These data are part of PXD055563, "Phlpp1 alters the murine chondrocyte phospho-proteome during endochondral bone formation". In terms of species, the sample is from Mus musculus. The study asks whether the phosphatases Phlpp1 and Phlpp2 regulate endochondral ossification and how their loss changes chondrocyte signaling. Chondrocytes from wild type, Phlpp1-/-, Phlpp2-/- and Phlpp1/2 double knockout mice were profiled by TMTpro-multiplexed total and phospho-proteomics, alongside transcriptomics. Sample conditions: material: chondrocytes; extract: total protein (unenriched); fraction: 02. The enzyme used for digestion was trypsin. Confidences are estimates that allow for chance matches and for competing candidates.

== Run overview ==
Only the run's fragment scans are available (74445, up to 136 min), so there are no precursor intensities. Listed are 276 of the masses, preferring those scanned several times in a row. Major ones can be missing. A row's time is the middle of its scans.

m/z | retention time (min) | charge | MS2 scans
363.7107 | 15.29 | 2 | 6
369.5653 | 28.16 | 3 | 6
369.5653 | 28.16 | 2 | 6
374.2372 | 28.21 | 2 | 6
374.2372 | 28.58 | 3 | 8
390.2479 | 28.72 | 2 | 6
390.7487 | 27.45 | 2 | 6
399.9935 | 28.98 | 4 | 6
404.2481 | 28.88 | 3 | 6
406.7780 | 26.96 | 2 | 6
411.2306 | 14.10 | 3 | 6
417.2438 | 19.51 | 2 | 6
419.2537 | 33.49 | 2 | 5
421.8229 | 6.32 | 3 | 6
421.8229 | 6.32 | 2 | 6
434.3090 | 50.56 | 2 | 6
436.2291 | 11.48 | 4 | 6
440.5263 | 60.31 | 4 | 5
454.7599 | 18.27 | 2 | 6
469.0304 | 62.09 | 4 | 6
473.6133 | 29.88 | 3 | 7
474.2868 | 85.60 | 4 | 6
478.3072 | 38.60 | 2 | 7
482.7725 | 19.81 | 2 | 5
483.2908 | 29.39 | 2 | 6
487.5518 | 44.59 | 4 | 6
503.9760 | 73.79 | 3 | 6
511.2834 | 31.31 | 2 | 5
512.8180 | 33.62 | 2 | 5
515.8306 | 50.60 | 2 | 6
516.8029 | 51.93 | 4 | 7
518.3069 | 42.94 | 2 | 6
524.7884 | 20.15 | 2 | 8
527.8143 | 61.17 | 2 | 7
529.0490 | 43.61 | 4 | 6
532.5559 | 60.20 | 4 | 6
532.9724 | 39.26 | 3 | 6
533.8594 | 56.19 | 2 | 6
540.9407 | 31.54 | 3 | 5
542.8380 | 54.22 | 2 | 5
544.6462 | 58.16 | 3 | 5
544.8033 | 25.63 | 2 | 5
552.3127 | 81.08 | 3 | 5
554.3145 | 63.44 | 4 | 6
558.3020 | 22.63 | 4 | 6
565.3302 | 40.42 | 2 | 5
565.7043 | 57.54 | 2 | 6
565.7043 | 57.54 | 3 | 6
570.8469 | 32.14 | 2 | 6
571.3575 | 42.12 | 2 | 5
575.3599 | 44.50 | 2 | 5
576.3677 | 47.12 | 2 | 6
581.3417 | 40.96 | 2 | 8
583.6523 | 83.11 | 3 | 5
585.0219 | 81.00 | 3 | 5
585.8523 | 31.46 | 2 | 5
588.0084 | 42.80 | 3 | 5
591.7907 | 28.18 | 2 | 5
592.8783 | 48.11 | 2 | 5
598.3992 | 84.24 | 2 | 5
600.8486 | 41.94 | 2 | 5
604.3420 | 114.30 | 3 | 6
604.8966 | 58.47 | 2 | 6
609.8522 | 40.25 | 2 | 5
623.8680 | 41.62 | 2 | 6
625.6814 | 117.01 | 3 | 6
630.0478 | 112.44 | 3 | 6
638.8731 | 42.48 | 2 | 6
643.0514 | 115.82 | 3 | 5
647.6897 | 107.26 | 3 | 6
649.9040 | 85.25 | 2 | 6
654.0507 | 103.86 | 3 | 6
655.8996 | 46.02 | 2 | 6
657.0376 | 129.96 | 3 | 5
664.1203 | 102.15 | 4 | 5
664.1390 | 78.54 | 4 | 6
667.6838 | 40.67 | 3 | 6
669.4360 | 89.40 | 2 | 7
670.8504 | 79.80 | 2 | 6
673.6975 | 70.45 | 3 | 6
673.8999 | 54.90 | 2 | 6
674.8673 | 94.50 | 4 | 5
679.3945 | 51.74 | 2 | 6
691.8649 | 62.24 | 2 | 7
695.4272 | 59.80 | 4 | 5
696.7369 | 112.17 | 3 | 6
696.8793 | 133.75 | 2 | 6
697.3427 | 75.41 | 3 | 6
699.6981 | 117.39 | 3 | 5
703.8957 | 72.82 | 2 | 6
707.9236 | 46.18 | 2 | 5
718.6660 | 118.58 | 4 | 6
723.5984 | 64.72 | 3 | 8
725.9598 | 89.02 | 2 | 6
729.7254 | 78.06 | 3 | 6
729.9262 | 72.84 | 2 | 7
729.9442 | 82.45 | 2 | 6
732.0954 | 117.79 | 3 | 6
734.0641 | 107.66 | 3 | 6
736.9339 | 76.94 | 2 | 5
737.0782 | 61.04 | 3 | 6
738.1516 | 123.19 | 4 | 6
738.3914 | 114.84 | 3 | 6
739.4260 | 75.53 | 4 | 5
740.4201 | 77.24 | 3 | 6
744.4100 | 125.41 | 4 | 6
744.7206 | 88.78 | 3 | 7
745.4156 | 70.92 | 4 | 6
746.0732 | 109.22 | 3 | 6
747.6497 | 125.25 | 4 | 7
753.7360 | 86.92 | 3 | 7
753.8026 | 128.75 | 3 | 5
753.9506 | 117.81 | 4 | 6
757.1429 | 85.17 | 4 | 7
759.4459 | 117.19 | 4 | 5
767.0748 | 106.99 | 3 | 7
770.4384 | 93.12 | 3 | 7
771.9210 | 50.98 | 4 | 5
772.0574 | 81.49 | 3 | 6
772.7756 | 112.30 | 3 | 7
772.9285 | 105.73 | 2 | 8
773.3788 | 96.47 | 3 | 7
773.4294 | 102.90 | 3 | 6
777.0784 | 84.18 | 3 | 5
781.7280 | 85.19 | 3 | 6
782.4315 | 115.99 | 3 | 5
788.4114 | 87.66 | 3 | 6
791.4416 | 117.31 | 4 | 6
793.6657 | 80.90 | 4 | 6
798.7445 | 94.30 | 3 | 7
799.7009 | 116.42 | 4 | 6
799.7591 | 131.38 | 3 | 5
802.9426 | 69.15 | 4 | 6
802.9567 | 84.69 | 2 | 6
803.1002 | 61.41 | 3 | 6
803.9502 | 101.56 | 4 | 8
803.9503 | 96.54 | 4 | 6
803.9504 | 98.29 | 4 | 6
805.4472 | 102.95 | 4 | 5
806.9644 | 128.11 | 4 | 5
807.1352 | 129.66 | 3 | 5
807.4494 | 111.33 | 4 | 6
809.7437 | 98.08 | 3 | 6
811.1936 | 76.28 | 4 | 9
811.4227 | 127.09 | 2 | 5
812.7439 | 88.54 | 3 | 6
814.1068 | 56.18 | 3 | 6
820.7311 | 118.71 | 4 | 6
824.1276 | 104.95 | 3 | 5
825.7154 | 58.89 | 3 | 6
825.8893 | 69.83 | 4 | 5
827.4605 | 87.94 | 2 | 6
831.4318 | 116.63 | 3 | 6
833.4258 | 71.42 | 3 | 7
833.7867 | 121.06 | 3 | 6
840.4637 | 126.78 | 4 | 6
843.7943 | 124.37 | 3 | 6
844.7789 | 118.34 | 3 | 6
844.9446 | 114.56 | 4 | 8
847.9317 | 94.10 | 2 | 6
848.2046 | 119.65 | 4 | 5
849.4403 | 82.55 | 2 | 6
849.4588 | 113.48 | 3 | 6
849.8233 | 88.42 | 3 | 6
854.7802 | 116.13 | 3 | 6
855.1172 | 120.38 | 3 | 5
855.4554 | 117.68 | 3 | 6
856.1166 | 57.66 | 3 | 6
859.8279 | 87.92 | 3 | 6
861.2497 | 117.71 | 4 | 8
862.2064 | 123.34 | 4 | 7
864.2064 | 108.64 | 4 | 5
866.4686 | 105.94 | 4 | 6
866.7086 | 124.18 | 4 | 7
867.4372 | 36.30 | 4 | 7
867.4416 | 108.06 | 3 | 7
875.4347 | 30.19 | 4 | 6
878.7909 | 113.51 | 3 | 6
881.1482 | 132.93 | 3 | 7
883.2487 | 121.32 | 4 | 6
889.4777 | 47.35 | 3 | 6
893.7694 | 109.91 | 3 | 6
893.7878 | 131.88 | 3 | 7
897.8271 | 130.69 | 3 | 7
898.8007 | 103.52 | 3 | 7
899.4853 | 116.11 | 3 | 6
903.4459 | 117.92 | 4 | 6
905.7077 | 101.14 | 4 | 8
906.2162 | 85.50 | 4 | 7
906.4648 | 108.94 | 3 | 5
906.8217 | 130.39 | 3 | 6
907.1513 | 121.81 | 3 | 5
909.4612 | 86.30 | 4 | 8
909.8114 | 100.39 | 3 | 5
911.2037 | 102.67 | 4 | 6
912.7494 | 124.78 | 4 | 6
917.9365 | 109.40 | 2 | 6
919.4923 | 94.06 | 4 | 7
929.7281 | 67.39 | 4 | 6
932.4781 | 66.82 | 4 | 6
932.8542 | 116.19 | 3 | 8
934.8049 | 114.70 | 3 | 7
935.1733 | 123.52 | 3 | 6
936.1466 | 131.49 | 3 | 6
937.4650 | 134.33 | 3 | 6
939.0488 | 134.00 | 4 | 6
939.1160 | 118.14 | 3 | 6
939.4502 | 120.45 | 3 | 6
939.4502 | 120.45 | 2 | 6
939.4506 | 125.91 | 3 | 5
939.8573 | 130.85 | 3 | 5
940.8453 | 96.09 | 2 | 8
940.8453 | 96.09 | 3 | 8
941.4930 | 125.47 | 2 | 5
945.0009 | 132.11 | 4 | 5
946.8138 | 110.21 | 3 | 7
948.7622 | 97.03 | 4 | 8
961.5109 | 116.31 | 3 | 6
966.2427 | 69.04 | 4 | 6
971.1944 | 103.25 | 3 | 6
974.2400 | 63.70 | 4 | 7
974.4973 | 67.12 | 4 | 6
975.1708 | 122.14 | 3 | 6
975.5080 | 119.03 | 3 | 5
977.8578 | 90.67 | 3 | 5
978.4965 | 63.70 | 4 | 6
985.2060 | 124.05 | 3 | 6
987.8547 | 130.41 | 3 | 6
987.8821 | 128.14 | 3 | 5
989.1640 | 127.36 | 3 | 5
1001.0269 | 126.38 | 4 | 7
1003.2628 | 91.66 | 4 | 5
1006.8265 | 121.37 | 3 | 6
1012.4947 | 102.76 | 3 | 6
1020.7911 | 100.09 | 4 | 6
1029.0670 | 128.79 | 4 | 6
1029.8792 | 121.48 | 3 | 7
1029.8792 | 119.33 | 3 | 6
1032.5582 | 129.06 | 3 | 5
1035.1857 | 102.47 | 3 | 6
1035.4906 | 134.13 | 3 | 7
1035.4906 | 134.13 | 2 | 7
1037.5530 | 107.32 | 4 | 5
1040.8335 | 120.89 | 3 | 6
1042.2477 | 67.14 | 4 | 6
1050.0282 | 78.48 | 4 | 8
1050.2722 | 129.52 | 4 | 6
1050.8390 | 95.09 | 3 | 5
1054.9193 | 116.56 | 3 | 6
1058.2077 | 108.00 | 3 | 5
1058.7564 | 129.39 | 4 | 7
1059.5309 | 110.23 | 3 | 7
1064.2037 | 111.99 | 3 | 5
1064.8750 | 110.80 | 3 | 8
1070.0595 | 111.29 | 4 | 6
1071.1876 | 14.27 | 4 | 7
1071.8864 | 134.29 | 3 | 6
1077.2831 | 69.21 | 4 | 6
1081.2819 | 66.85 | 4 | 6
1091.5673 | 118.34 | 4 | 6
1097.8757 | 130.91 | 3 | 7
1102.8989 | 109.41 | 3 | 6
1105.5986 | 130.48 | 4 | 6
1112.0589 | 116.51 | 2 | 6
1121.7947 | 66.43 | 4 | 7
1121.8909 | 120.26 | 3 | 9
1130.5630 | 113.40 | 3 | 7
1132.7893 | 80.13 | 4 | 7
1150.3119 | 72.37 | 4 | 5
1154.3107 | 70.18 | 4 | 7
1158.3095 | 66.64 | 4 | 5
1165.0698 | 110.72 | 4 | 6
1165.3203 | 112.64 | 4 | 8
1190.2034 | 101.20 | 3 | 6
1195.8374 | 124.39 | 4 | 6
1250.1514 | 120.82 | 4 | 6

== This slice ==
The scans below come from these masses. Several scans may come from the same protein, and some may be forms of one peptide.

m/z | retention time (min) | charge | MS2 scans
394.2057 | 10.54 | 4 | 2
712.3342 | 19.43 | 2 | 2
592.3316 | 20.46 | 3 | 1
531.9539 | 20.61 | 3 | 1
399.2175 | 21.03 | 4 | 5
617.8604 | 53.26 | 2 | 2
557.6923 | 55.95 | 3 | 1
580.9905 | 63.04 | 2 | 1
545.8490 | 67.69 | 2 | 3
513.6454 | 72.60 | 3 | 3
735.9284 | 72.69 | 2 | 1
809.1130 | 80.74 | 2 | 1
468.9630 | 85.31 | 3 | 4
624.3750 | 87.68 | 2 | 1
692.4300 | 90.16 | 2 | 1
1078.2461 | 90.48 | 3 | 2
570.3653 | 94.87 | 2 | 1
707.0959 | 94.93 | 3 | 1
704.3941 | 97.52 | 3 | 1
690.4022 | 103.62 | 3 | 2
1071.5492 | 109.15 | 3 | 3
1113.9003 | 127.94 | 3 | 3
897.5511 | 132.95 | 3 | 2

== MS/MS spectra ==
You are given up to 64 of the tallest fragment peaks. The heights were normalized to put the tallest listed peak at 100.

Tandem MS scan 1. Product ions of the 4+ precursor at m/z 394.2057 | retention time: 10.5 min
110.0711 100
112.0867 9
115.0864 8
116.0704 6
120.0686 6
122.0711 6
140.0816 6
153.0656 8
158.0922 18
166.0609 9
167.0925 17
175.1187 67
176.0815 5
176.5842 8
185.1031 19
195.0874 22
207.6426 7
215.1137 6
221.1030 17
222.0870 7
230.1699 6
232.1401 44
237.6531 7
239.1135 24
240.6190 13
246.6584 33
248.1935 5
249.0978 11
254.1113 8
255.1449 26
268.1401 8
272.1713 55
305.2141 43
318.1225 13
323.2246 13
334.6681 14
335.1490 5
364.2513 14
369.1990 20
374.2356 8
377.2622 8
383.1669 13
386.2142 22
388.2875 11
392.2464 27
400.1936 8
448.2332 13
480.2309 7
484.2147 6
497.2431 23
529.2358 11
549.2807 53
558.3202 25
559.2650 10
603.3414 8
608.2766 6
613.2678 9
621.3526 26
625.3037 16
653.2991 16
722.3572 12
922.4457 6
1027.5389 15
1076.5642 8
Peptide: QRDEK[TMTpro]DEHGR
Match confidence: confident, 99%
Next best: none
From: Heterogeneous nuclear ribonucleoprotein U-like protein 2 (Hnrnpul2, Q00PI9)
Assignments:
ion	m/z
y1 +R	175.1187
y2 +G	232.1401
y3 +H	369.1990
y3(2+)	185.1031
y5 +DE	613.2678
b3 +QRD	400.1936
b4 +E	529.2358
b6 +K[TMTpro]D	1076.5642
y1-17	158.0922
y2-17	215.1137
y4-18	480.2309
y4-18(2+)	240.6190
b2-17	268.1401
b3-17	383.1669
Imm-H	110.0711
Imm-R-17	112.0867
whole tag	305.2141

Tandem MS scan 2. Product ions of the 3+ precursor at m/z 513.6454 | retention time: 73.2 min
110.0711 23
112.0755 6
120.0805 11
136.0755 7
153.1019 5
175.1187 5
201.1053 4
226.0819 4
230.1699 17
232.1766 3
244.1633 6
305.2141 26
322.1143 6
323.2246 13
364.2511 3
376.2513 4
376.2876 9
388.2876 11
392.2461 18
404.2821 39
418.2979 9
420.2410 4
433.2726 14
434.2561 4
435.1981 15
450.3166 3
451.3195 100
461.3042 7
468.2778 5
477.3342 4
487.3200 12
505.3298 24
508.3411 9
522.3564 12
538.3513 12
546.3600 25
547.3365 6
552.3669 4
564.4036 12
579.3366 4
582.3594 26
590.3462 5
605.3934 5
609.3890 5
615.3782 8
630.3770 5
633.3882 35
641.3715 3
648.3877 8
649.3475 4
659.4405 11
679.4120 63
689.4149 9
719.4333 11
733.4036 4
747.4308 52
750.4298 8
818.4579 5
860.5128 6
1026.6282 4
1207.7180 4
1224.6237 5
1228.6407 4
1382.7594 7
Peptide: [TMTpro]-VTQNLPMK[TMTpro]
Match confidence: confident, 99%
Next best: none
From: Heterogeneous nuclear ribonucleoprotein U-like protein 2 (Hnrnpul2, Q00PI9)
Assignments:
ion	m/z
y1 +K[TMTpro]	451.3195
y2 +M	582.3594
y3 +P	679.4120
b1 +[TMTpro]-V	404.2821
b2 +T	505.3298
b3 +Q	633.3882
b4 +N	747.4308
b5 +L	860.5128
b2-18	487.3200
b3-18	615.3782
a1	376.2876
a2	477.3342
a3	605.3934
a4	719.4333
whole tag	305.2141

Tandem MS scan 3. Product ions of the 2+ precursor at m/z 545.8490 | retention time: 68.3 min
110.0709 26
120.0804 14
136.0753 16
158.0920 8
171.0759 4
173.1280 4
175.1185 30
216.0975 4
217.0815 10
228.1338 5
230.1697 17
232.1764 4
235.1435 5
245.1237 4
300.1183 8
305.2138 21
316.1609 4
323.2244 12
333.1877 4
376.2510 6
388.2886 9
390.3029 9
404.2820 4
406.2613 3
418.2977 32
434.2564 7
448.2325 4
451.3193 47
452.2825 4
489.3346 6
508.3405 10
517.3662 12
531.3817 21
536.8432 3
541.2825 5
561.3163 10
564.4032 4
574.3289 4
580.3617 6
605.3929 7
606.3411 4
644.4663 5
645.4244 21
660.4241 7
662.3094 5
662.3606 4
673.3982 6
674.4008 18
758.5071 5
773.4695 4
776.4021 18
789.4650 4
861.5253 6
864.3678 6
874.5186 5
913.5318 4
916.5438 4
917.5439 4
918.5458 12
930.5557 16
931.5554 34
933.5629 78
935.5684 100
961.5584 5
Peptide: [TMTpro]-LVQIASR
Match confidence: fairly confident, 95%
Next best: none
From: Heterogeneous nuclear ribonucleoprotein U-like protein 2 (Hnrnpul2, Q00PI9)
Assignments:
ion	m/z
y1 +R	175.1185
y3 +AS	333.1877
y5 +QI	574.3289
y6 +V	673.3982
b1 +[TMTpro]-L	418.2977
b2 +V	517.3662
b3 +Q	645.4244
b4 +I	758.5071
y1-17	158.0920
y2-17	245.1237
y3-17	316.1609
a1	390.3029
parent-18(2+)	536.8432
whole tag	305.2138

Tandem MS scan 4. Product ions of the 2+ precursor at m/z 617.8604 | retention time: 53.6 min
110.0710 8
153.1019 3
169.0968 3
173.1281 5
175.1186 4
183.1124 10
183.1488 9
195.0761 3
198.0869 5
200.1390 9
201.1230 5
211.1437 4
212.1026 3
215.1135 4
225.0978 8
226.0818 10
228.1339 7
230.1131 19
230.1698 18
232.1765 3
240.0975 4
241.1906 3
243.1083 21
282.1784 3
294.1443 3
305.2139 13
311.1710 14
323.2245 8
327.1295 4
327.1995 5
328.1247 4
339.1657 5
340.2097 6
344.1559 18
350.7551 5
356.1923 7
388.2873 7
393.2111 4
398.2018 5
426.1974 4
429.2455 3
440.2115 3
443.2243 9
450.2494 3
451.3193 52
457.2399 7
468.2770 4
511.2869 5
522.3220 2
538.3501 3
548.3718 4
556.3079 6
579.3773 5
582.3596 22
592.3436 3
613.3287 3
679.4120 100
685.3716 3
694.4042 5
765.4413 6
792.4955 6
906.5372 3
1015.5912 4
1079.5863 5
Relative to scan 2, this peptide measures about 304.21 Da lighter. Recurring here: that scan's y1, y2 and y3. Shifted by that mass: scan 2's b2 to 201.1230, b4 to 443.2243, b5 to 556.3079.
Peptide: VTQNLPMK[TMTpro]
Match confidence: confident, 99%
Next best: none
From: Heterogeneous nuclear ribonucleoprotein U-like protein 2 (Hnrnpul2, Q00PI9)
Assignments:
ion	m/z
y1 +K[TMTpro]	451.3193
y2 +M	582.3596
y3 +P	679.4120
y4 +L	792.4955
y5 +N	906.5372
b2 +VT	201.1230
b4 +QN	443.2243
b5 +L	556.3079
b2-18	183.1124
b3-18	311.1710
b4-17	426.1974
a2	173.1281
internal LP-28	183.1488
internal NL-28	200.1390
internal LP	211.1437
internal TQ-18	212.1026
internal QN-28	215.1135
internal NL	228.1339
internal TQ	230.1131
internal QN	243.1083
internal TQN	344.1559
internal QNL	356.1923
internal TQNL	457.2399
whole tag	305.2139

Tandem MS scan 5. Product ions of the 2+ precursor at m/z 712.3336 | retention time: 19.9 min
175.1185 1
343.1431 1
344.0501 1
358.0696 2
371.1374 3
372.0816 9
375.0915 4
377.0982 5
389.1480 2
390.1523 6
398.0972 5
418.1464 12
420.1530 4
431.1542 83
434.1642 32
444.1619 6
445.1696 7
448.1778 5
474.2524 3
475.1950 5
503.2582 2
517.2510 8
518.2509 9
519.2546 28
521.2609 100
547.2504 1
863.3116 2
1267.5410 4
Peptide: [TMTpro]-EGEEQEENR
Match confidence: fairly confident, 90%
Next best: none
From: DNA (cytosine-5)-methyltransferase 3A (Dnmt3a, O88508)
Assignments:
ion	m/z
y1 +R	175.1185
y4 +EEN	547.2504

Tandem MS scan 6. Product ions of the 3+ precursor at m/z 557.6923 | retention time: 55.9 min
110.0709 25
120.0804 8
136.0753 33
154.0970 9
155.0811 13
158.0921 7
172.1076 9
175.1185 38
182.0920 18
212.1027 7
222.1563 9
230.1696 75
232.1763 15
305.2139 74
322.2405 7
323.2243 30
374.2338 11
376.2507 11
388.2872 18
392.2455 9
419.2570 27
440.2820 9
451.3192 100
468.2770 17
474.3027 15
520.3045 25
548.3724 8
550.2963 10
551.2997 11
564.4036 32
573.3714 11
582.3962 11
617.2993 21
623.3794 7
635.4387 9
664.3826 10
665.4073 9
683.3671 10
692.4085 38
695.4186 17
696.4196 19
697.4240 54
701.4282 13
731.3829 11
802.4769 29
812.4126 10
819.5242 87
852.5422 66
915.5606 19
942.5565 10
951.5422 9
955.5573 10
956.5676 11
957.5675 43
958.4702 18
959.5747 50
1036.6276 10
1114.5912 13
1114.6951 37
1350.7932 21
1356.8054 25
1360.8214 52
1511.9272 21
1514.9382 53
Peptide: [TMTpro]-K[TMTpro]DPSALK[TMTpro]
Match confidence: fairly confident, 90%
Next best: none
From: rRNA-processing protein FCF1 homolog (Fcf1, Q9CTH6)
Assignments:
ion	m/z
y1 +K[TMTpro]	451.3192
y2 +L	564.4036
y3 +A	635.4387
y5 +PS	819.5242
b2 +[TMTpro]-K[TMTpro]D	852.5422
b4 +PS	1036.6276
whole tag	305.2139

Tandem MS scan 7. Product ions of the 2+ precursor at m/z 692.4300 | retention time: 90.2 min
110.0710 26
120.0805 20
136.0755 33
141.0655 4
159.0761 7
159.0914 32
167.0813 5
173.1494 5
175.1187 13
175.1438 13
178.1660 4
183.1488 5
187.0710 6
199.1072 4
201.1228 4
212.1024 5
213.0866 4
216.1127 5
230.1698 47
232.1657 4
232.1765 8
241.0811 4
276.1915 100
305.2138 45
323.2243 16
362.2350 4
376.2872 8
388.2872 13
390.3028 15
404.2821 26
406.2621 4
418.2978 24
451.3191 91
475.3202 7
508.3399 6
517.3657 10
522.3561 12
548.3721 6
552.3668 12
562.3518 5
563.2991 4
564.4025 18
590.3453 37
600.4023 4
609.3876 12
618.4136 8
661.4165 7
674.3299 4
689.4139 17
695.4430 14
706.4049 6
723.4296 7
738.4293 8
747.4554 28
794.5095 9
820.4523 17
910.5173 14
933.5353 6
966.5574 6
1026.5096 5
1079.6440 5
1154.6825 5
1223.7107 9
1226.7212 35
Peptide: [TMTpro]-IGDVMLK[TMTpro]
Match confidence: confident, 99%
Next best: none
From: FERM, ARHGEF and pleckstrin domain-containing protein 1 (Farp1, F8VPU2)
Assignments:
ion	m/z
y1 +K[TMTpro]	451.3191
y2 +L	564.4025
y3 +M	695.4430
y4 +V	794.5095
y6 +GD	966.5574
b1 +[TMTpro]-I	418.2978
b2 +G	475.3202
b3 +D	590.3453
b4 +V	689.4139
b5 +M	820.4523
b6 +L	933.5353
a1	390.3028
a3	562.3518
a4	661.4165
whole tag	305.2138

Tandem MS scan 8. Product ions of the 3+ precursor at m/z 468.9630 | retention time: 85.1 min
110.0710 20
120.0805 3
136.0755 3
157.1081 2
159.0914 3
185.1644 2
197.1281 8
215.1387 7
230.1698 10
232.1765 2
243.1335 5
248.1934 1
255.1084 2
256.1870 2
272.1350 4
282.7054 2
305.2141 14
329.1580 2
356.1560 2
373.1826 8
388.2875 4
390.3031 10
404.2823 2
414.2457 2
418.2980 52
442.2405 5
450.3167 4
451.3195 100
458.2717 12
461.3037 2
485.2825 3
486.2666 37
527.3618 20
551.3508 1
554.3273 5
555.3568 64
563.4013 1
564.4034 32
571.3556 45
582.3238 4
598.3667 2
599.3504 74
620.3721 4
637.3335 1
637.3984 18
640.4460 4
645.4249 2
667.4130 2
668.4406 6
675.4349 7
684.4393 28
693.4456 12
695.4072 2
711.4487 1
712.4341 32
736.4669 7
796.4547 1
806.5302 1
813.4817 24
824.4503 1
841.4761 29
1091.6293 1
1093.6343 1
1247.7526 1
Peptide: SRLELLELK[TMTpro]
Match confidence: fairly confident, 90%
Next best: SRELLLELK[TMTpro] - doubtful, 10%
The peaks leave doubt about the order of one residue pair.
From: SH3 domain-containing protein 21 (Sh3d21, Q7TSG5)
Assignments (best match):
ion	m/z
y1 +K[TMTpro]	451.3195
y2 +L	564.4034
y2(2+)	282.7054
y3 +E	693.4456
y4 +L	806.5302
b4	486.2666
b5 +L	599.3504
b6 +L	712.4341
b7 +E	841.4761
y3-18	675.4349
b5-17	582.3238
b6-17	695.4072
b7-17	824.4503
a4	458.2717
a5	571.3556
a6	684.4393
a7	813.4817
internal LE-28	215.1387
internal LE	243.1335
whole tag	305.2141

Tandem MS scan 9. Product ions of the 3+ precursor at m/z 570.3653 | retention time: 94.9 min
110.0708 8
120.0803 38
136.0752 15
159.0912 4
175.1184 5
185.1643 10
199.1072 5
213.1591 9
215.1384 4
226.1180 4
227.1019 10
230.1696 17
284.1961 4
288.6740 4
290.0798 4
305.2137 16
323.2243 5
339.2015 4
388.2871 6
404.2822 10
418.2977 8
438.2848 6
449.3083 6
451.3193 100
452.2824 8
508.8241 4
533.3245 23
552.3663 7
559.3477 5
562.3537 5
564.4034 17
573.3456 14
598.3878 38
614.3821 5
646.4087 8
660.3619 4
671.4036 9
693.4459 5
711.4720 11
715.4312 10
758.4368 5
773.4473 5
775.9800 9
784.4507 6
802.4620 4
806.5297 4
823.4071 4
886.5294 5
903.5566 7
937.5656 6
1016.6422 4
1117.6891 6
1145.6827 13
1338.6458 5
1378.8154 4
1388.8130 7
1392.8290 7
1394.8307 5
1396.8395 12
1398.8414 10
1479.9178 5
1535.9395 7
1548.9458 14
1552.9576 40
Relative to scan 8, the neutral mass is about 304.21 Da heavier. Recurring here: that scan's y1, y2, y3 and y4. Shifted by that mass: scan 8's b5 to 903.5566, b6 to 1016.6422, b7 to 1145.6827.
Peptide: [TMTpro]-SRLELLELK[TMTpro]
Match confidence: fairly confident, 95%
Next best: none
From: SH3 domain-containing protein 21 (Sh3d21, Q7TSG5)
Assignments:
ion	m/z
y1 +K[TMTpro]	451.3193
y2 +L	564.4034
y3 +E	693.4459
y4 +L	806.5297
b5	903.5566
b5(2+)	452.2824
b6 +L	1016.6422
b6(2+)	508.8241
b7 +E	1145.6827
b7(2+)	573.3456
b4-17	773.4473
b5-17	886.5294
a7	1117.6891
whole tag	305.2137

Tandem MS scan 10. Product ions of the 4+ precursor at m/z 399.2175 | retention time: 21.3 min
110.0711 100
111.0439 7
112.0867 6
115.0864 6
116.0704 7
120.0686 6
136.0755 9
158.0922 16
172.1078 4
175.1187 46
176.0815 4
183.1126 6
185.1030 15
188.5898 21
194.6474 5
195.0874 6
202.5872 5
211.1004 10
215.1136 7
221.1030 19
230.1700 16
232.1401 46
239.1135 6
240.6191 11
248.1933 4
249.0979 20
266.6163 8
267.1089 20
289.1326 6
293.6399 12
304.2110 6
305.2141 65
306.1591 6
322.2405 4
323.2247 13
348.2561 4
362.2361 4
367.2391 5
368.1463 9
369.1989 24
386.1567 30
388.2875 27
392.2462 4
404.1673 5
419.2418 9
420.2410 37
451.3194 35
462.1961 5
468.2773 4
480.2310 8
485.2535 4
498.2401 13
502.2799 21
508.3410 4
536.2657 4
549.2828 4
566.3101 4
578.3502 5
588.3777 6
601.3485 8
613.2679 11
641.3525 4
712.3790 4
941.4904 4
Against scan 1, the neutral mass is about 20.05 Da heavier. Recurring here: that scan's y1, y2, y3, y3(2+) and y5. Moved by the same mass: scan 1's b3 to 420.2410 (b1 here), b4 to 549.2828 (b2 here).
Peptide: [TMTpro]-DEK[TMTpro]DEHGR
Match confidence: confident, 99%
Next best: none
From: Heterogeneous nuclear ribonucleoprotein U-like protein 2 (Hnrnpul2, Q00PI9)
Assignments:
ion	m/z
y1 +R	175.1187
y2 +G	232.1401
y3 +H	369.1989
y3(2+)	185.1030
y4 +E	498.2401
y5 +D	613.2679
b1 +[TMTpro]-D	420.2410
b2 +E	549.2828
y1-17	158.0922
y2-17	215.1136
y4-18	480.2310
y4-18(2+)	240.6191
a1	392.2462
internal HG	195.0874
internal EH-28	239.1135
internal EH-18	249.0979
internal EH	267.1089
Imm-H	110.0711
Imm-R-17	112.0867
whole tag	305.2141

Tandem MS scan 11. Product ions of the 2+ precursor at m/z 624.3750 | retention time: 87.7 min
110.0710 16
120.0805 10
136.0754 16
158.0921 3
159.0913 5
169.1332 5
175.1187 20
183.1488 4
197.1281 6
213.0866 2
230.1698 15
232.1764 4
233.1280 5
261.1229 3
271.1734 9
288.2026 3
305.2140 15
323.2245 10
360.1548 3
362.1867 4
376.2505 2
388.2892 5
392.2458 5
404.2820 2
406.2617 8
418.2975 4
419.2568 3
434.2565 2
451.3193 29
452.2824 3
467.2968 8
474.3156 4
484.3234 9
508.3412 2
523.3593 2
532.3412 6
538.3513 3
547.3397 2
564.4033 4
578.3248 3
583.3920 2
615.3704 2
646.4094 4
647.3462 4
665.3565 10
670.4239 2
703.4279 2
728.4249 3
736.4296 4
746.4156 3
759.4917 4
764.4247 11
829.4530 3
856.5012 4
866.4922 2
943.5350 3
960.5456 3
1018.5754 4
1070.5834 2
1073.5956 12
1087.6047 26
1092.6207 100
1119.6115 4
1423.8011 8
Peptide: [TMTpro]-SWSVPVIR
Match confidence: confident, 99%
Next best: none
From: DNA (cytosine-5)-methyltransferase 3A (Dnmt3a, O88508) (or a close relative)
Assignments:
ion	m/z
y1 +R	175.1187
y2 +I	288.2026
y4 +PV	484.3234
y5 +V	583.3920
y6 +S	670.4239
y7 +W	856.5012
b1 +[TMTpro]-S	392.2458
b2 +W	578.3248
b3 +S	665.3565
b4 +V	764.4247
b6 +PV	960.5456
y1-17	158.0921
y2-17	271.1734
y4-17	467.2968
b3-18	647.3462
b4-18	746.4156
a4	736.4296
parent-18(2+)	615.3704
Imm-W	159.0913
whole tag	305.2140

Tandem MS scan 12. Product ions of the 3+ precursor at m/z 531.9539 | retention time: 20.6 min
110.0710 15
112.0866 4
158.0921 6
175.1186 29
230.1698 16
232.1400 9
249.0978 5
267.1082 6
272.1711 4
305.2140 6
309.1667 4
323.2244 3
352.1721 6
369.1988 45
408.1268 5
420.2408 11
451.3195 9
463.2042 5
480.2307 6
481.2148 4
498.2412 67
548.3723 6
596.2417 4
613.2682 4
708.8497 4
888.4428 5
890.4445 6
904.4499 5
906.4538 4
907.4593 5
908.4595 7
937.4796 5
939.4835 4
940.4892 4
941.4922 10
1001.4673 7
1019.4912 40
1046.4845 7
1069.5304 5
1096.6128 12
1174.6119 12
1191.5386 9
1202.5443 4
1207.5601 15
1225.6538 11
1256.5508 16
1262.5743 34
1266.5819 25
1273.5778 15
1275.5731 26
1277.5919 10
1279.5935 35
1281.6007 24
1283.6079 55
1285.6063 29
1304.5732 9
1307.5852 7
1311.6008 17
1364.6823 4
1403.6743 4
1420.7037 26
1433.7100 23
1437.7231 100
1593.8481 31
Same neutral mass as scan 10, in a different charge state. The peaks in common include that scan's b1, y1, y2, y3, y4 and y5.
Peptide: [TMTpro]-DEK[TMTpro]DEHGR
Match confidence: confident, 99%
Next best: none
From: Heterogeneous nuclear ribonucleoprotein U-like protein 2 (Hnrnpul2, Q00PI9)
Assignments:
ion	m/z
y1 +R	175.1186
y2 +G	232.1400
y3 +H	369.1988
y4 +E	498.2412
y5 +D	613.2682
y7 +EK[TMTpro]	1174.6119
b1 +[TMTpro]-D	420.2408
b4 +EK[TMTpro]D	1096.6128
b5 +E	1225.6538
y1-17	158.0921
y3-17	352.1721
y4-18	480.2307
y4-17	481.2148
y5-17	596.2417
parent	1593.8481
Imm-H	110.0710
Imm-R-17	112.0866
whole tag	305.2140

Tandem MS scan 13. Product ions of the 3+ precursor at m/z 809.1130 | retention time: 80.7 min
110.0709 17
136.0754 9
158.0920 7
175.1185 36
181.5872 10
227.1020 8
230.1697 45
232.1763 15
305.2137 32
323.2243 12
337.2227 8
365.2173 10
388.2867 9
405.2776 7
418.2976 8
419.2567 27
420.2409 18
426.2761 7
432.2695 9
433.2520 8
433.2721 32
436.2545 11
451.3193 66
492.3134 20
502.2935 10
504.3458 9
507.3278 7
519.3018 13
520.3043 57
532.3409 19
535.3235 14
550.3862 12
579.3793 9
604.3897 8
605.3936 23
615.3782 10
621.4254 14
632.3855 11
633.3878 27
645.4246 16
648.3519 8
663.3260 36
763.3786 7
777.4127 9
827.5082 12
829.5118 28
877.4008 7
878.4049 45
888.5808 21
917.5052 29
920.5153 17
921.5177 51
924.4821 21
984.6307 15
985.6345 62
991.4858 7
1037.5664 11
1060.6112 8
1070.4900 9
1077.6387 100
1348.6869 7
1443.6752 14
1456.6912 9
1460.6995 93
Peptide: [TMTpro]-NLLTGETEADPEMIK[TMTpro]R
Match confidence: fairly confident, 90%
Next best: none
From: Putative lipid scramblase CLPTM1 (Clptm1, Q8VBZ3)
Assignments:
ion	m/z
y1 +R	175.1185
y4(2+) +MIK[TMTpro]	426.2761
y6 +PE	1077.6387
b1 +[TMTpro]-N	419.2567
b2 +L	532.3409
b3 +L	645.4246
b10	1348.6869
y1-17	158.0920
y6-17	1060.6112
a2	504.3458
whole tag	305.2137

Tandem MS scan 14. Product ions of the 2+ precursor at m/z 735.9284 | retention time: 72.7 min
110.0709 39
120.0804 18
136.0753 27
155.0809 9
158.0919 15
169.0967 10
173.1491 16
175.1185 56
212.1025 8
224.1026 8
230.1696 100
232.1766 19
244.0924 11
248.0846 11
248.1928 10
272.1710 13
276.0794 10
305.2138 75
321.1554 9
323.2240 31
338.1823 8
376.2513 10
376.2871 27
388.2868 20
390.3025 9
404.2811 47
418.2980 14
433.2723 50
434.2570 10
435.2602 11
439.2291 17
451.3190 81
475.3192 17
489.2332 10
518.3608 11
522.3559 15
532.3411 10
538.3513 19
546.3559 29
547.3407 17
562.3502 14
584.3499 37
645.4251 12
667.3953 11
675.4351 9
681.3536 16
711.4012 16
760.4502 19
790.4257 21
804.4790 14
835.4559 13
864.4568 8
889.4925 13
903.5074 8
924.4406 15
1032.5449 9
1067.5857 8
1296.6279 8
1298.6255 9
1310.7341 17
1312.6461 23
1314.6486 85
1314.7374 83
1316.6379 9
Peptide: [TMTpro]-QLVDEMK[TMTpro]
Match confidence: confident, 98%
Next best: none
From: Structural maintenance of chromosomes flexible hinge domain-containing protein 1 (Smchd1, Q6P5D8)
Assignments:
ion	m/z
y1 +K[TMTpro]	451.3190
y3 +EM	711.4012
b1 +[TMTpro]-Q	433.2723
b2 +L	546.3559
b3 +V	645.4251
b4 +D	760.4502
b5 +E	889.4925
a2	518.3608
whole tag	305.2138

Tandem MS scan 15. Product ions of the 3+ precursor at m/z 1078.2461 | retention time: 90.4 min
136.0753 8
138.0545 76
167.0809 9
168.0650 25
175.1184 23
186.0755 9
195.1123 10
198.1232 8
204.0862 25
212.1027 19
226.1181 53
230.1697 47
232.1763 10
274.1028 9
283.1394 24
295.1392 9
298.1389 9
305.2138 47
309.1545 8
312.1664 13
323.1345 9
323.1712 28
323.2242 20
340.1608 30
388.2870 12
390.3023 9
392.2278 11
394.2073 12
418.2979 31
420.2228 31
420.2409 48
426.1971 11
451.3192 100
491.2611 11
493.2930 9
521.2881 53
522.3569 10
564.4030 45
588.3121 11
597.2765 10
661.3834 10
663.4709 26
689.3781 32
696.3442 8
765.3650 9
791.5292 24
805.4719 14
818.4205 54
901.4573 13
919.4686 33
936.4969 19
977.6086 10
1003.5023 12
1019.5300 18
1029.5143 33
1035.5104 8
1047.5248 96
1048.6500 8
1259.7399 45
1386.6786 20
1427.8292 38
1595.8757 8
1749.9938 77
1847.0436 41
Peptide: [TMTpro]-DTPAETQPQNPPPQPAPNAWQVIK[TMTpro]
Match confidence: confident, 99%
Next best: none
From: Putative lipid scramblase CLPTM1 (Clptm1, Q8VBZ3)
Assignments:
ion	m/z
y1 +K[TMTpro]	451.3192
y2 +I	564.4030
y3 +V	663.4709
y4 +Q	791.5292
y5 +W	977.6086
y6 +A	1048.6500
y8 +PN	1259.7399
y10 +PA	1427.8292
y13 +PPQ	1749.9938
y14 +P	1847.0436
b1 +[TMTpro]-D	420.2409
b2 +T	521.2881
b4 +PA	689.3781
b5 +E	818.4205
b6 +T	919.4686
b7 +Q	1047.5248
b10 +PQN	1386.6786
b6-18	901.4573
b7-18	1029.5143
a2	493.2930
a4	661.3834
a7	1019.5300
internal PP	195.1123
internal QP-28	198.1232
internal NP	212.1027
internal QP	226.1181
internal APN	283.1394
internal PAE	298.1389
internal NPP	309.1545
internal PPQ	323.1712
internal PQN	340.1608
internal PQPA	394.2073
internal PPPQ	420.2228
internal PPQPA	491.2611
internal PPPQPA	588.3121
internal PNAWQ	597.2765
internal PNAWQV	696.3442
whole tag	305.2138

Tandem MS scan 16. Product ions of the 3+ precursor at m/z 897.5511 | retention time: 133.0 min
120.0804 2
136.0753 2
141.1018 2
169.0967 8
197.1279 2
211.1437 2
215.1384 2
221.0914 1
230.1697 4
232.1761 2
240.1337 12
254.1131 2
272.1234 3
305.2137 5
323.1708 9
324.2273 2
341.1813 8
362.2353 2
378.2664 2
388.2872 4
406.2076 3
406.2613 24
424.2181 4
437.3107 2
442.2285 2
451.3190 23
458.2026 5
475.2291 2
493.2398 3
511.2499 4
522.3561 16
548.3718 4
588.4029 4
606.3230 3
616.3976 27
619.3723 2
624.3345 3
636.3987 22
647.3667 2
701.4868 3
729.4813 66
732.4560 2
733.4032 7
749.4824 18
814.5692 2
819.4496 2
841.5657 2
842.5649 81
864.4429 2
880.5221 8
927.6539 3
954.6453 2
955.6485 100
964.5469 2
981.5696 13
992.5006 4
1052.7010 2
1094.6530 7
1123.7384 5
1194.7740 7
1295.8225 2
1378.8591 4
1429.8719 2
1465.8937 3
Peptide: [TMTpro]-TPIIIIPAATTSLITMLNAK[TMTpro]
Match confidence: confident, 99%
Next best: none
From: Parafibromin (Cdc73, Q8JZM7)
Assignments:
ion	m/z
y1 +K[TMTpro]	451.3190
y2 +A	522.3561
y3 +N	636.3987
y4 +L	749.4824
y5 +M	880.5221
y6 +T	981.5696
y7 +I	1094.6530
b1 +[TMTpro]-T	406.2613
b3 +PI	616.3976
b4 +I	729.4813
b5 +I	842.5649
b6 +I	955.6485
b7 +P	1052.7010
b8 +A	1123.7384
b9 +A	1194.7740
b10 +T	1295.8225
y3-17	619.3723
y4-17	732.4560
y6-17	964.5469
b11-18	1378.8591
b12-18	1465.8937
a1	378.2664
a3	588.4029
a4	701.4868
a5	814.5692
a6	927.6539
internal PA-28	141.1018
internal PA	169.0967
internal IT-18	197.1279
internal PI	211.1437
internal IT	215.1384
internal PAA	240.1337
internal PII	324.2273
internal PAAT	341.1813
internal PIII	437.3107
internal PAATT	442.2285
whole tag	305.2137

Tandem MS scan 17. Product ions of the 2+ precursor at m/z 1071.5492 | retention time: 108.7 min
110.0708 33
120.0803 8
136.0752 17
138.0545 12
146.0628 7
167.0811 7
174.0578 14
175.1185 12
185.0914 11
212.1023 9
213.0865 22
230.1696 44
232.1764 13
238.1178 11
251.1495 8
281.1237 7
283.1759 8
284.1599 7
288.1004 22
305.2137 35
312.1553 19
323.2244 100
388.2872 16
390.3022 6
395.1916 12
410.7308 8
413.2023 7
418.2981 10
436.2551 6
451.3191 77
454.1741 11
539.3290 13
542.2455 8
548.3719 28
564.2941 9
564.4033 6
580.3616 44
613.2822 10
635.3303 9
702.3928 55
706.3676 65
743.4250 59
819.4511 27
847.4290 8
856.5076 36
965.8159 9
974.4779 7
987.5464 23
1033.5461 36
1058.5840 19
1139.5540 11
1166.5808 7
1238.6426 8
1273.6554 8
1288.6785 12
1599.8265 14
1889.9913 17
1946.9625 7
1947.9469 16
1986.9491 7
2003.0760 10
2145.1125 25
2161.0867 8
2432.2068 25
Peptide: unknown

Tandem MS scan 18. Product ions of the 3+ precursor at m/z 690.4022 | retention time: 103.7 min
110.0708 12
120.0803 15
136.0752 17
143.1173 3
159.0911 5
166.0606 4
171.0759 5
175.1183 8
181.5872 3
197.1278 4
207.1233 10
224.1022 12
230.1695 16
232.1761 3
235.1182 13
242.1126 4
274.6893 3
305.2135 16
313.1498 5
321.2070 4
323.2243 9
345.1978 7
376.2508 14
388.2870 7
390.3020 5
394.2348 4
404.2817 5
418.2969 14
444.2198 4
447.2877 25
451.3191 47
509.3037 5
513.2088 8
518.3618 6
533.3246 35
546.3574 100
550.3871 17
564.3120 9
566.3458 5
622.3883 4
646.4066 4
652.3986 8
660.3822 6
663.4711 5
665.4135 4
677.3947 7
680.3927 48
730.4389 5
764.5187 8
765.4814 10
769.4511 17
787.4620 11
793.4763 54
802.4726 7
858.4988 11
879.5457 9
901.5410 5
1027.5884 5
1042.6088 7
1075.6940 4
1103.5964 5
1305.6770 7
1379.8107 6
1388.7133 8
Peptide: [TMTpro]-IDFLPHYDTLVK[TMTpro]
Match confidence: confident, 99%
Next best: none
From: Structural maintenance of chromosomes flexible hinge domain-containing protein 1 (Smchd1, Q6P5D8)
Assignments:
ion	m/z
y1 +K[TMTpro]	451.3191
y2 +V	550.3871
y3 +L	663.4711
y4 +T	764.5187
y5 +D	879.5457
y6 +Y	1042.6088
b1 +[TMTpro]-I	418.2969
b2 +D	533.3246
b3 +F	680.3927
b4 +L	793.4763
b6 +PH	1027.5884
b8 +YD	1305.6770
b9-18	1388.7133
a1	390.3020
a3	652.3986
a4	765.4814
internal PH-28	207.1233
internal PH	235.1182
internal PHYD	513.2088
Imm-H	110.0708
Imm-F	120.0803
Imm-Y	136.0752
whole tag	305.2135

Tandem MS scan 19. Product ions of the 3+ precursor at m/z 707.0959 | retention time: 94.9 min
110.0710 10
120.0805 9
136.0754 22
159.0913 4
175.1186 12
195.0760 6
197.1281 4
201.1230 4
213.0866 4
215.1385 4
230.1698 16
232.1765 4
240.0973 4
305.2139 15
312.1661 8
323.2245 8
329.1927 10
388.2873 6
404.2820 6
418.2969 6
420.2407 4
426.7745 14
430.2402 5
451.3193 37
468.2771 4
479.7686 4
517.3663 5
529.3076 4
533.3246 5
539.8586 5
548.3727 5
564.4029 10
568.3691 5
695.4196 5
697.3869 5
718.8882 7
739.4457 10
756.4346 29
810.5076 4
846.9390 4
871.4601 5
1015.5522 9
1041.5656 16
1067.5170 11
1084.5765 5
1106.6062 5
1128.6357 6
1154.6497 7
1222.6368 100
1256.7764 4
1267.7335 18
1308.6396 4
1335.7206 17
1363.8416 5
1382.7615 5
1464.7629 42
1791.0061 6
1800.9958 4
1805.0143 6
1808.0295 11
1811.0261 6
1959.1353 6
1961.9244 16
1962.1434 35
Peptide: [TMTpro]-K[TMTpro]DLIGIDNLVTPGR
Match confidence: confident, 99%
Next best: none
From: FERM, ARHGEF and pleckstrin domain-containing protein 1 (Farp1, F8VPU2)
Assignments:
ion	m/z
y1 +R	175.1186
y3 +PG	329.1927
y4 +T	430.2402
y5 +V	529.3076
y7 +NL	756.4346
y8 +D	871.4601
y10 +GI	1041.5656
y11 +I	1154.6497
y12 +L	1267.7335
y13 +D	1382.7615
b2(2+) +[TMTpro]-K[TMTpro]D	426.7745
b4(2+) +LI	539.8586
b5(2+) +G	568.3691
b7 +ID	1363.8416
b8(2+) +N	739.4457
y3-17	312.1661
whole tag	305.2139

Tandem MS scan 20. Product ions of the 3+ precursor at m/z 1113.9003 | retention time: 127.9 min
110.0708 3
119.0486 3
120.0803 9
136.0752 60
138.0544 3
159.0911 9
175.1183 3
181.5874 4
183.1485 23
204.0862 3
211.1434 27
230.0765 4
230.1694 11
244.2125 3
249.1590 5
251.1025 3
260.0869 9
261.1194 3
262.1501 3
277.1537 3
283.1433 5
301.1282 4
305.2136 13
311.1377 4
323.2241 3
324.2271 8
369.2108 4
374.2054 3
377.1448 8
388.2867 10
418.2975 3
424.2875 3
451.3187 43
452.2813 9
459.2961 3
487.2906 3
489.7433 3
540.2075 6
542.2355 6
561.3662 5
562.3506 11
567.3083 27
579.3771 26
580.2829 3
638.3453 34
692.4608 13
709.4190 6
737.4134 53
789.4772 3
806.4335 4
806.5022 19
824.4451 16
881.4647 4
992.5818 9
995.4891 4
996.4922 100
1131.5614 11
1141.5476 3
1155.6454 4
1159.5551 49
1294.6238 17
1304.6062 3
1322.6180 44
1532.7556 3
Peptide: [TMTpro]-FDAVSGDYYPIIYFNDYWNLQK[TMTpro]
Match confidence: confident, 99%
Next best: none
From: Putative lipid scramblase CLPTM1 (Clptm1, Q8VBZ3)
Assignments:
ion	m/z
y1 +K[TMTpro]	451.3187
y2 +Q	579.3771
y3 +L	692.4608
y4 +N	806.5022
y5 +W	992.5818
y6 +Y	1155.6454
b1 +[TMTpro]-F	452.2813
b2 +D	567.3083
b3 +A	638.3453
b4 +V	737.4134
b5 +S	824.4451
b6 +G	881.4647
b7 +D	996.4922
b8 +Y	1159.5551
b9 +Y	1322.6180
b11 +PI	1532.7556
y2-18	561.3662
y2-17	562.3506
y4-17	789.4772
b5-18	806.4335
b8-18	1141.5476
b9-18	1304.6062
a1	424.2875
a4	709.4190
a8	1131.5614
a9	1294.6238
internal PI-28	183.1485
internal PI	211.1434
internal ND	230.0765
internal IY-28	249.1590
internal SGD	260.0869
internal IY	277.1537
internal YF-28	283.1433
internal WN	301.1282
internal YF	311.1377
internal PII	324.2271
internal YPI	374.2054
internal FND	377.1448
internal YPII	487.2906
internal YFND	540.2075
Imm-F	120.0803
Imm-Y	136.0752
Imm-W	159.0911
whole tag	305.2136

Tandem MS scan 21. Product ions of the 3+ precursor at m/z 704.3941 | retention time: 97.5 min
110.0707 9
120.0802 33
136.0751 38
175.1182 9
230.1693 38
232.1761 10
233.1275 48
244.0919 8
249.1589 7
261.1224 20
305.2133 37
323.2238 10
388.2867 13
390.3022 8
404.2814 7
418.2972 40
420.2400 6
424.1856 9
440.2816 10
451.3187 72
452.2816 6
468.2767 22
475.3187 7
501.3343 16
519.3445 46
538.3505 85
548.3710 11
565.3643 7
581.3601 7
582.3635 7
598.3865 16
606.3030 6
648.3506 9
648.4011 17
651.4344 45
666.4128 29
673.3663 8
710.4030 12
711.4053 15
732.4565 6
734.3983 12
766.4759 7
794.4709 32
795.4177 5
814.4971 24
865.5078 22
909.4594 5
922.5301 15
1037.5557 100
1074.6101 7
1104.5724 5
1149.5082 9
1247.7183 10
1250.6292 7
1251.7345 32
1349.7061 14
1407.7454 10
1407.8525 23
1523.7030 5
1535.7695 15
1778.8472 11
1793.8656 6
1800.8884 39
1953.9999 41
Peptide: [TMTpro]-LTFQAGDPYYISK[TMTpro]
Match confidence: confident, 99%
Next best: none
From: DNA (cytosine-5)-methyltransferase 3A (Dnmt3a, O88508)
Assignments:
ion	m/z
y1 +K[TMTpro]	451.3187
y2 +S	538.3505
y3 +I	651.4344
y4 +Y	814.4971
y6 +PY	1074.6101
b1 +[TMTpro]-L	418.2972
b2 +T	519.3445
b3 +F	666.4128
b4 +Q	794.4709
b5 +A	865.5078
b6 +G	922.5301
b7 +D	1037.5557
b2-18	501.3343
b3-18	648.4011
a1	390.3022
a4	766.4759
internal PY-28	233.1275
internal AGD	244.0919
internal PY	261.1224
internal PYY	424.1856
Imm-F	120.0802
Imm-Y	136.0751
whole tag	305.2133
Looks chimeric with: [TMTpro]-VDEFNVSSPQFVGNLR, charge 3, m/z 704.71; its peaks: y1 175.1182, b3 648.3506, b4 795.4177, b5 909.4594, y10 1104.5724

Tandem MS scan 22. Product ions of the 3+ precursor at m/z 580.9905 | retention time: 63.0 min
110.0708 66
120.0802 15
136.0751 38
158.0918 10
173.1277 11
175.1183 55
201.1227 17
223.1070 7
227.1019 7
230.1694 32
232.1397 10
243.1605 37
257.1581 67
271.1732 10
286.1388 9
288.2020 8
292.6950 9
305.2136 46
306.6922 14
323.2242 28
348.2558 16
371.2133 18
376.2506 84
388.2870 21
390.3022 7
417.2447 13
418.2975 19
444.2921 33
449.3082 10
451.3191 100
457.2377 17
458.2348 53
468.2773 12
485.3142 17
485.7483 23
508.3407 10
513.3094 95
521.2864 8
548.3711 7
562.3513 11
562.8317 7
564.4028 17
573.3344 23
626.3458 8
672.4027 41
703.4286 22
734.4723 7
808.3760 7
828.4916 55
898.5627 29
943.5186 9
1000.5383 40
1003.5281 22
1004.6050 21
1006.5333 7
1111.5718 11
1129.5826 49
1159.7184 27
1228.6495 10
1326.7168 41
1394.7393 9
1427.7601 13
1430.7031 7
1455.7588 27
Peptide: [TMTpro]-AHVEGDGVVEGVIR
Match confidence: confident, 99%
Next best: none
From: Structural maintenance of chromosomes flexible hinge domain-containing protein 1 (Smchd1, Q6P5D8)
Assignments:
ion	m/z
y1 +R	175.1183
y2 +I	288.2020
y4 +GV	444.2921
y5 +E	573.3344
y6 +V	672.4027
y8 +GV	828.4916
y9 +D	943.5186
y10 +G	1000.5383
y11 +E	1129.5826
y12 +V	1228.6495
b1 +[TMTpro]-A	376.2506
b2 +H	513.3094
b2(2+)	257.1581
b3(2+) +V	306.6922
b4(2+) +E	371.2133
b6(2+) +GD	457.2377
b7(2+) +G	485.7483
y1-17	158.0918
y2-17	271.1732
y11-18	1111.5718
a1	348.2558
a2	485.3142
internal VEG	286.1388
Imm-H	110.0708
whole tag	305.2136

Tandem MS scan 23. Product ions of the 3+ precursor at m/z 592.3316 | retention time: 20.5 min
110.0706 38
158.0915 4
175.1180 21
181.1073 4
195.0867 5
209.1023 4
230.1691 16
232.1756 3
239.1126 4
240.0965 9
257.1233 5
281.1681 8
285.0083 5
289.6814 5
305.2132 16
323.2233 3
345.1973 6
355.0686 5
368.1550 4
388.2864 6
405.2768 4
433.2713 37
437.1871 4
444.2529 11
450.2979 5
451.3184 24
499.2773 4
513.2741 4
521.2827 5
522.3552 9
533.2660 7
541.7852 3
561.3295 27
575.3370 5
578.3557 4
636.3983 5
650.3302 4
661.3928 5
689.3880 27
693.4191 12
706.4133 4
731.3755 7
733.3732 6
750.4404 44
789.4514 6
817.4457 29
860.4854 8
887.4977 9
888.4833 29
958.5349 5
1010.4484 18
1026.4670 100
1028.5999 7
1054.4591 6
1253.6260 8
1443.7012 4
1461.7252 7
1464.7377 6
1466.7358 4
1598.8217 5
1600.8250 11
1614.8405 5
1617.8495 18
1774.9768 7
Peptide: [TMTpro]-QQQQAHGGNAK[TMTpro]
Match confidence: confident, 99%
Next best: none
From: Cytoskeleton-associated protein 2-like (Ckap2l, Q7TS74)
Assignments:
ion	m/z
y1 +K[TMTpro]	451.3184
y2 +A	522.3552
y3 +N	636.3983
y4 +G	693.4191
y5 +G	750.4404
y6 +H	887.4977
y6(2+)	444.2529
y7 +A	958.5349
b1 +[TMTpro]-Q	433.2713
b2 +Q	561.3295
b3 +Q	689.3880
b4 +Q	817.4457
b5 +A	888.4833
b6(2+) +H	513.2741
b7(2+) +G	541.7852
b9 +GN	1253.6260
b7-17(2+)	533.2660
a1	405.2768
a3	661.3928
a4	789.4514
a5	860.4854
parent	1774.9768
internal AH-28	181.1073
internal HG	195.0867
internal AH	209.1023
internal QQ	257.1233
Imm-H	110.0706
whole tag	305.2132

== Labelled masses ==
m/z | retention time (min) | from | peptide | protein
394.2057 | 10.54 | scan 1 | QRDEK[TMTpro]DEHGR | Hnrnpul2
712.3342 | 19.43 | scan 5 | [TMTpro]-EGEEQEENR | Dnmt3a
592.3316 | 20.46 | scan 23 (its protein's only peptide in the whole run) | [TMTpro]-QQQQAHGGNAK[TMTpro] | Ckap2l (rests on one peptide)
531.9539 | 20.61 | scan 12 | [TMTpro]-DEK[TMTpro]DEHGR | Hnrnpul2
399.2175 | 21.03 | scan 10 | [TMTpro]-DEK[TMTpro]DEHGR | Hnrnpul2
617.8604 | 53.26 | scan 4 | VTQNLPMK[TMTpro] | Hnrnpul2
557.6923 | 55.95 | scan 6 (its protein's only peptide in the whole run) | [TMTpro]-K[TMTpro]DPSALK[TMTpro] | Fcf1 (rests on one peptide)
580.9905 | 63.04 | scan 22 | [TMTpro]-AHVEGDGVVEGVIR | Smchd1
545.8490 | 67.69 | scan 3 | [TMTpro]-LVQIASR | Hnrnpul2
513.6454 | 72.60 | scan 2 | [TMTpro]-VTQNLPMK[TMTpro] | Hnrnpul2
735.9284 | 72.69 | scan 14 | [TMTpro]-QLVDEMK[TMTpro] | Smchd1
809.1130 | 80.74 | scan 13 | [TMTpro]-NLLTGETEADPEMIK[TMTpro]R | Clptm1
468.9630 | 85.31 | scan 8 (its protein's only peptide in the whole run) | SRLELLELK[TMTpro] | Sh3d21 (rests on one peptide)
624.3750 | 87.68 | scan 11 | [TMTpro]-SWSVPVIR | Dnmt3a (or a close relative)
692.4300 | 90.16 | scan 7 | [TMTpro]-IGDVMLK[TMTpro] | Farp1
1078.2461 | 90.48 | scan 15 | [TMTpro]-DTPAETQPQNPPPQPAPNAWQVIK[TMTpro] | Clptm1
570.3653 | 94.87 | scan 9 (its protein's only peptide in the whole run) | [TMTpro]-SRLELLELK[TMTpro] | Sh3d21 (rests on one peptide)
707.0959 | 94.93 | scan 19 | [TMTpro]-K[TMTpro]DLIGIDNLVTPGR | Farp1
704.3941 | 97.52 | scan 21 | [TMTpro]-LTFQAGDPYYISK[TMTpro] | Dnmt3a
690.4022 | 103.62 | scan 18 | [TMTpro]-IDFLPHYDTLVK[TMTpro] | Smchd1
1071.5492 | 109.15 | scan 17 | unknown | -
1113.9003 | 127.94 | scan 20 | [TMTpro]-FDAVSGDYYPIIYFNDYWNLQK[TMTpro] | Clptm1
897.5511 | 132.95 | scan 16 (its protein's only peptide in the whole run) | [TMTpro]-TPIIIIPAATTSLITMLNAK[TMTpro] | Cdc73 (rests on one peptide)

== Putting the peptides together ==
- Scans 1, 2, 3, 4, 10 and 12: 4 peptides of Heterogeneous nuclear ribonucleoprotein U-like protein 2 (Hnrnpul2, Q00PI9). These scans cover residues 201-210, 296-303 and 520-526 of its 745 residues.
- Scans 5, 11 and 21: 3 peptides of DNA (cytosine-5)-methyltransferase 3A (Dnmt3a, O88508). These scans cover residues 22-30, 184-196 and 888-895 of its 908 residues. 1 of the peptides could also come from a close relative.
- Scans 7 and 19: 2 peptides of FERM, ARHGEF and pleckstrin domain-containing protein 1 (Farp1, F8VPU2). These scans cover residues 626-632 and 748-761 of its 1048 residues.
- Scans 13, 15 and 20: 3 peptides of Putative lipid scramblase CLPTM1 (Clptm1, Q8VBZ3). These scans cover residues 34-57, 210-225 and 268-289 of its 664 residues.
- Scans 14, 18 and 22: 3 peptides of Structural maintenance of chromosomes flexible hinge domain-containing protein 1 (Smchd1, Q6P5D8). These scans cover residues 115-126, 415-428 and 1650-1656 of its 2007 residues.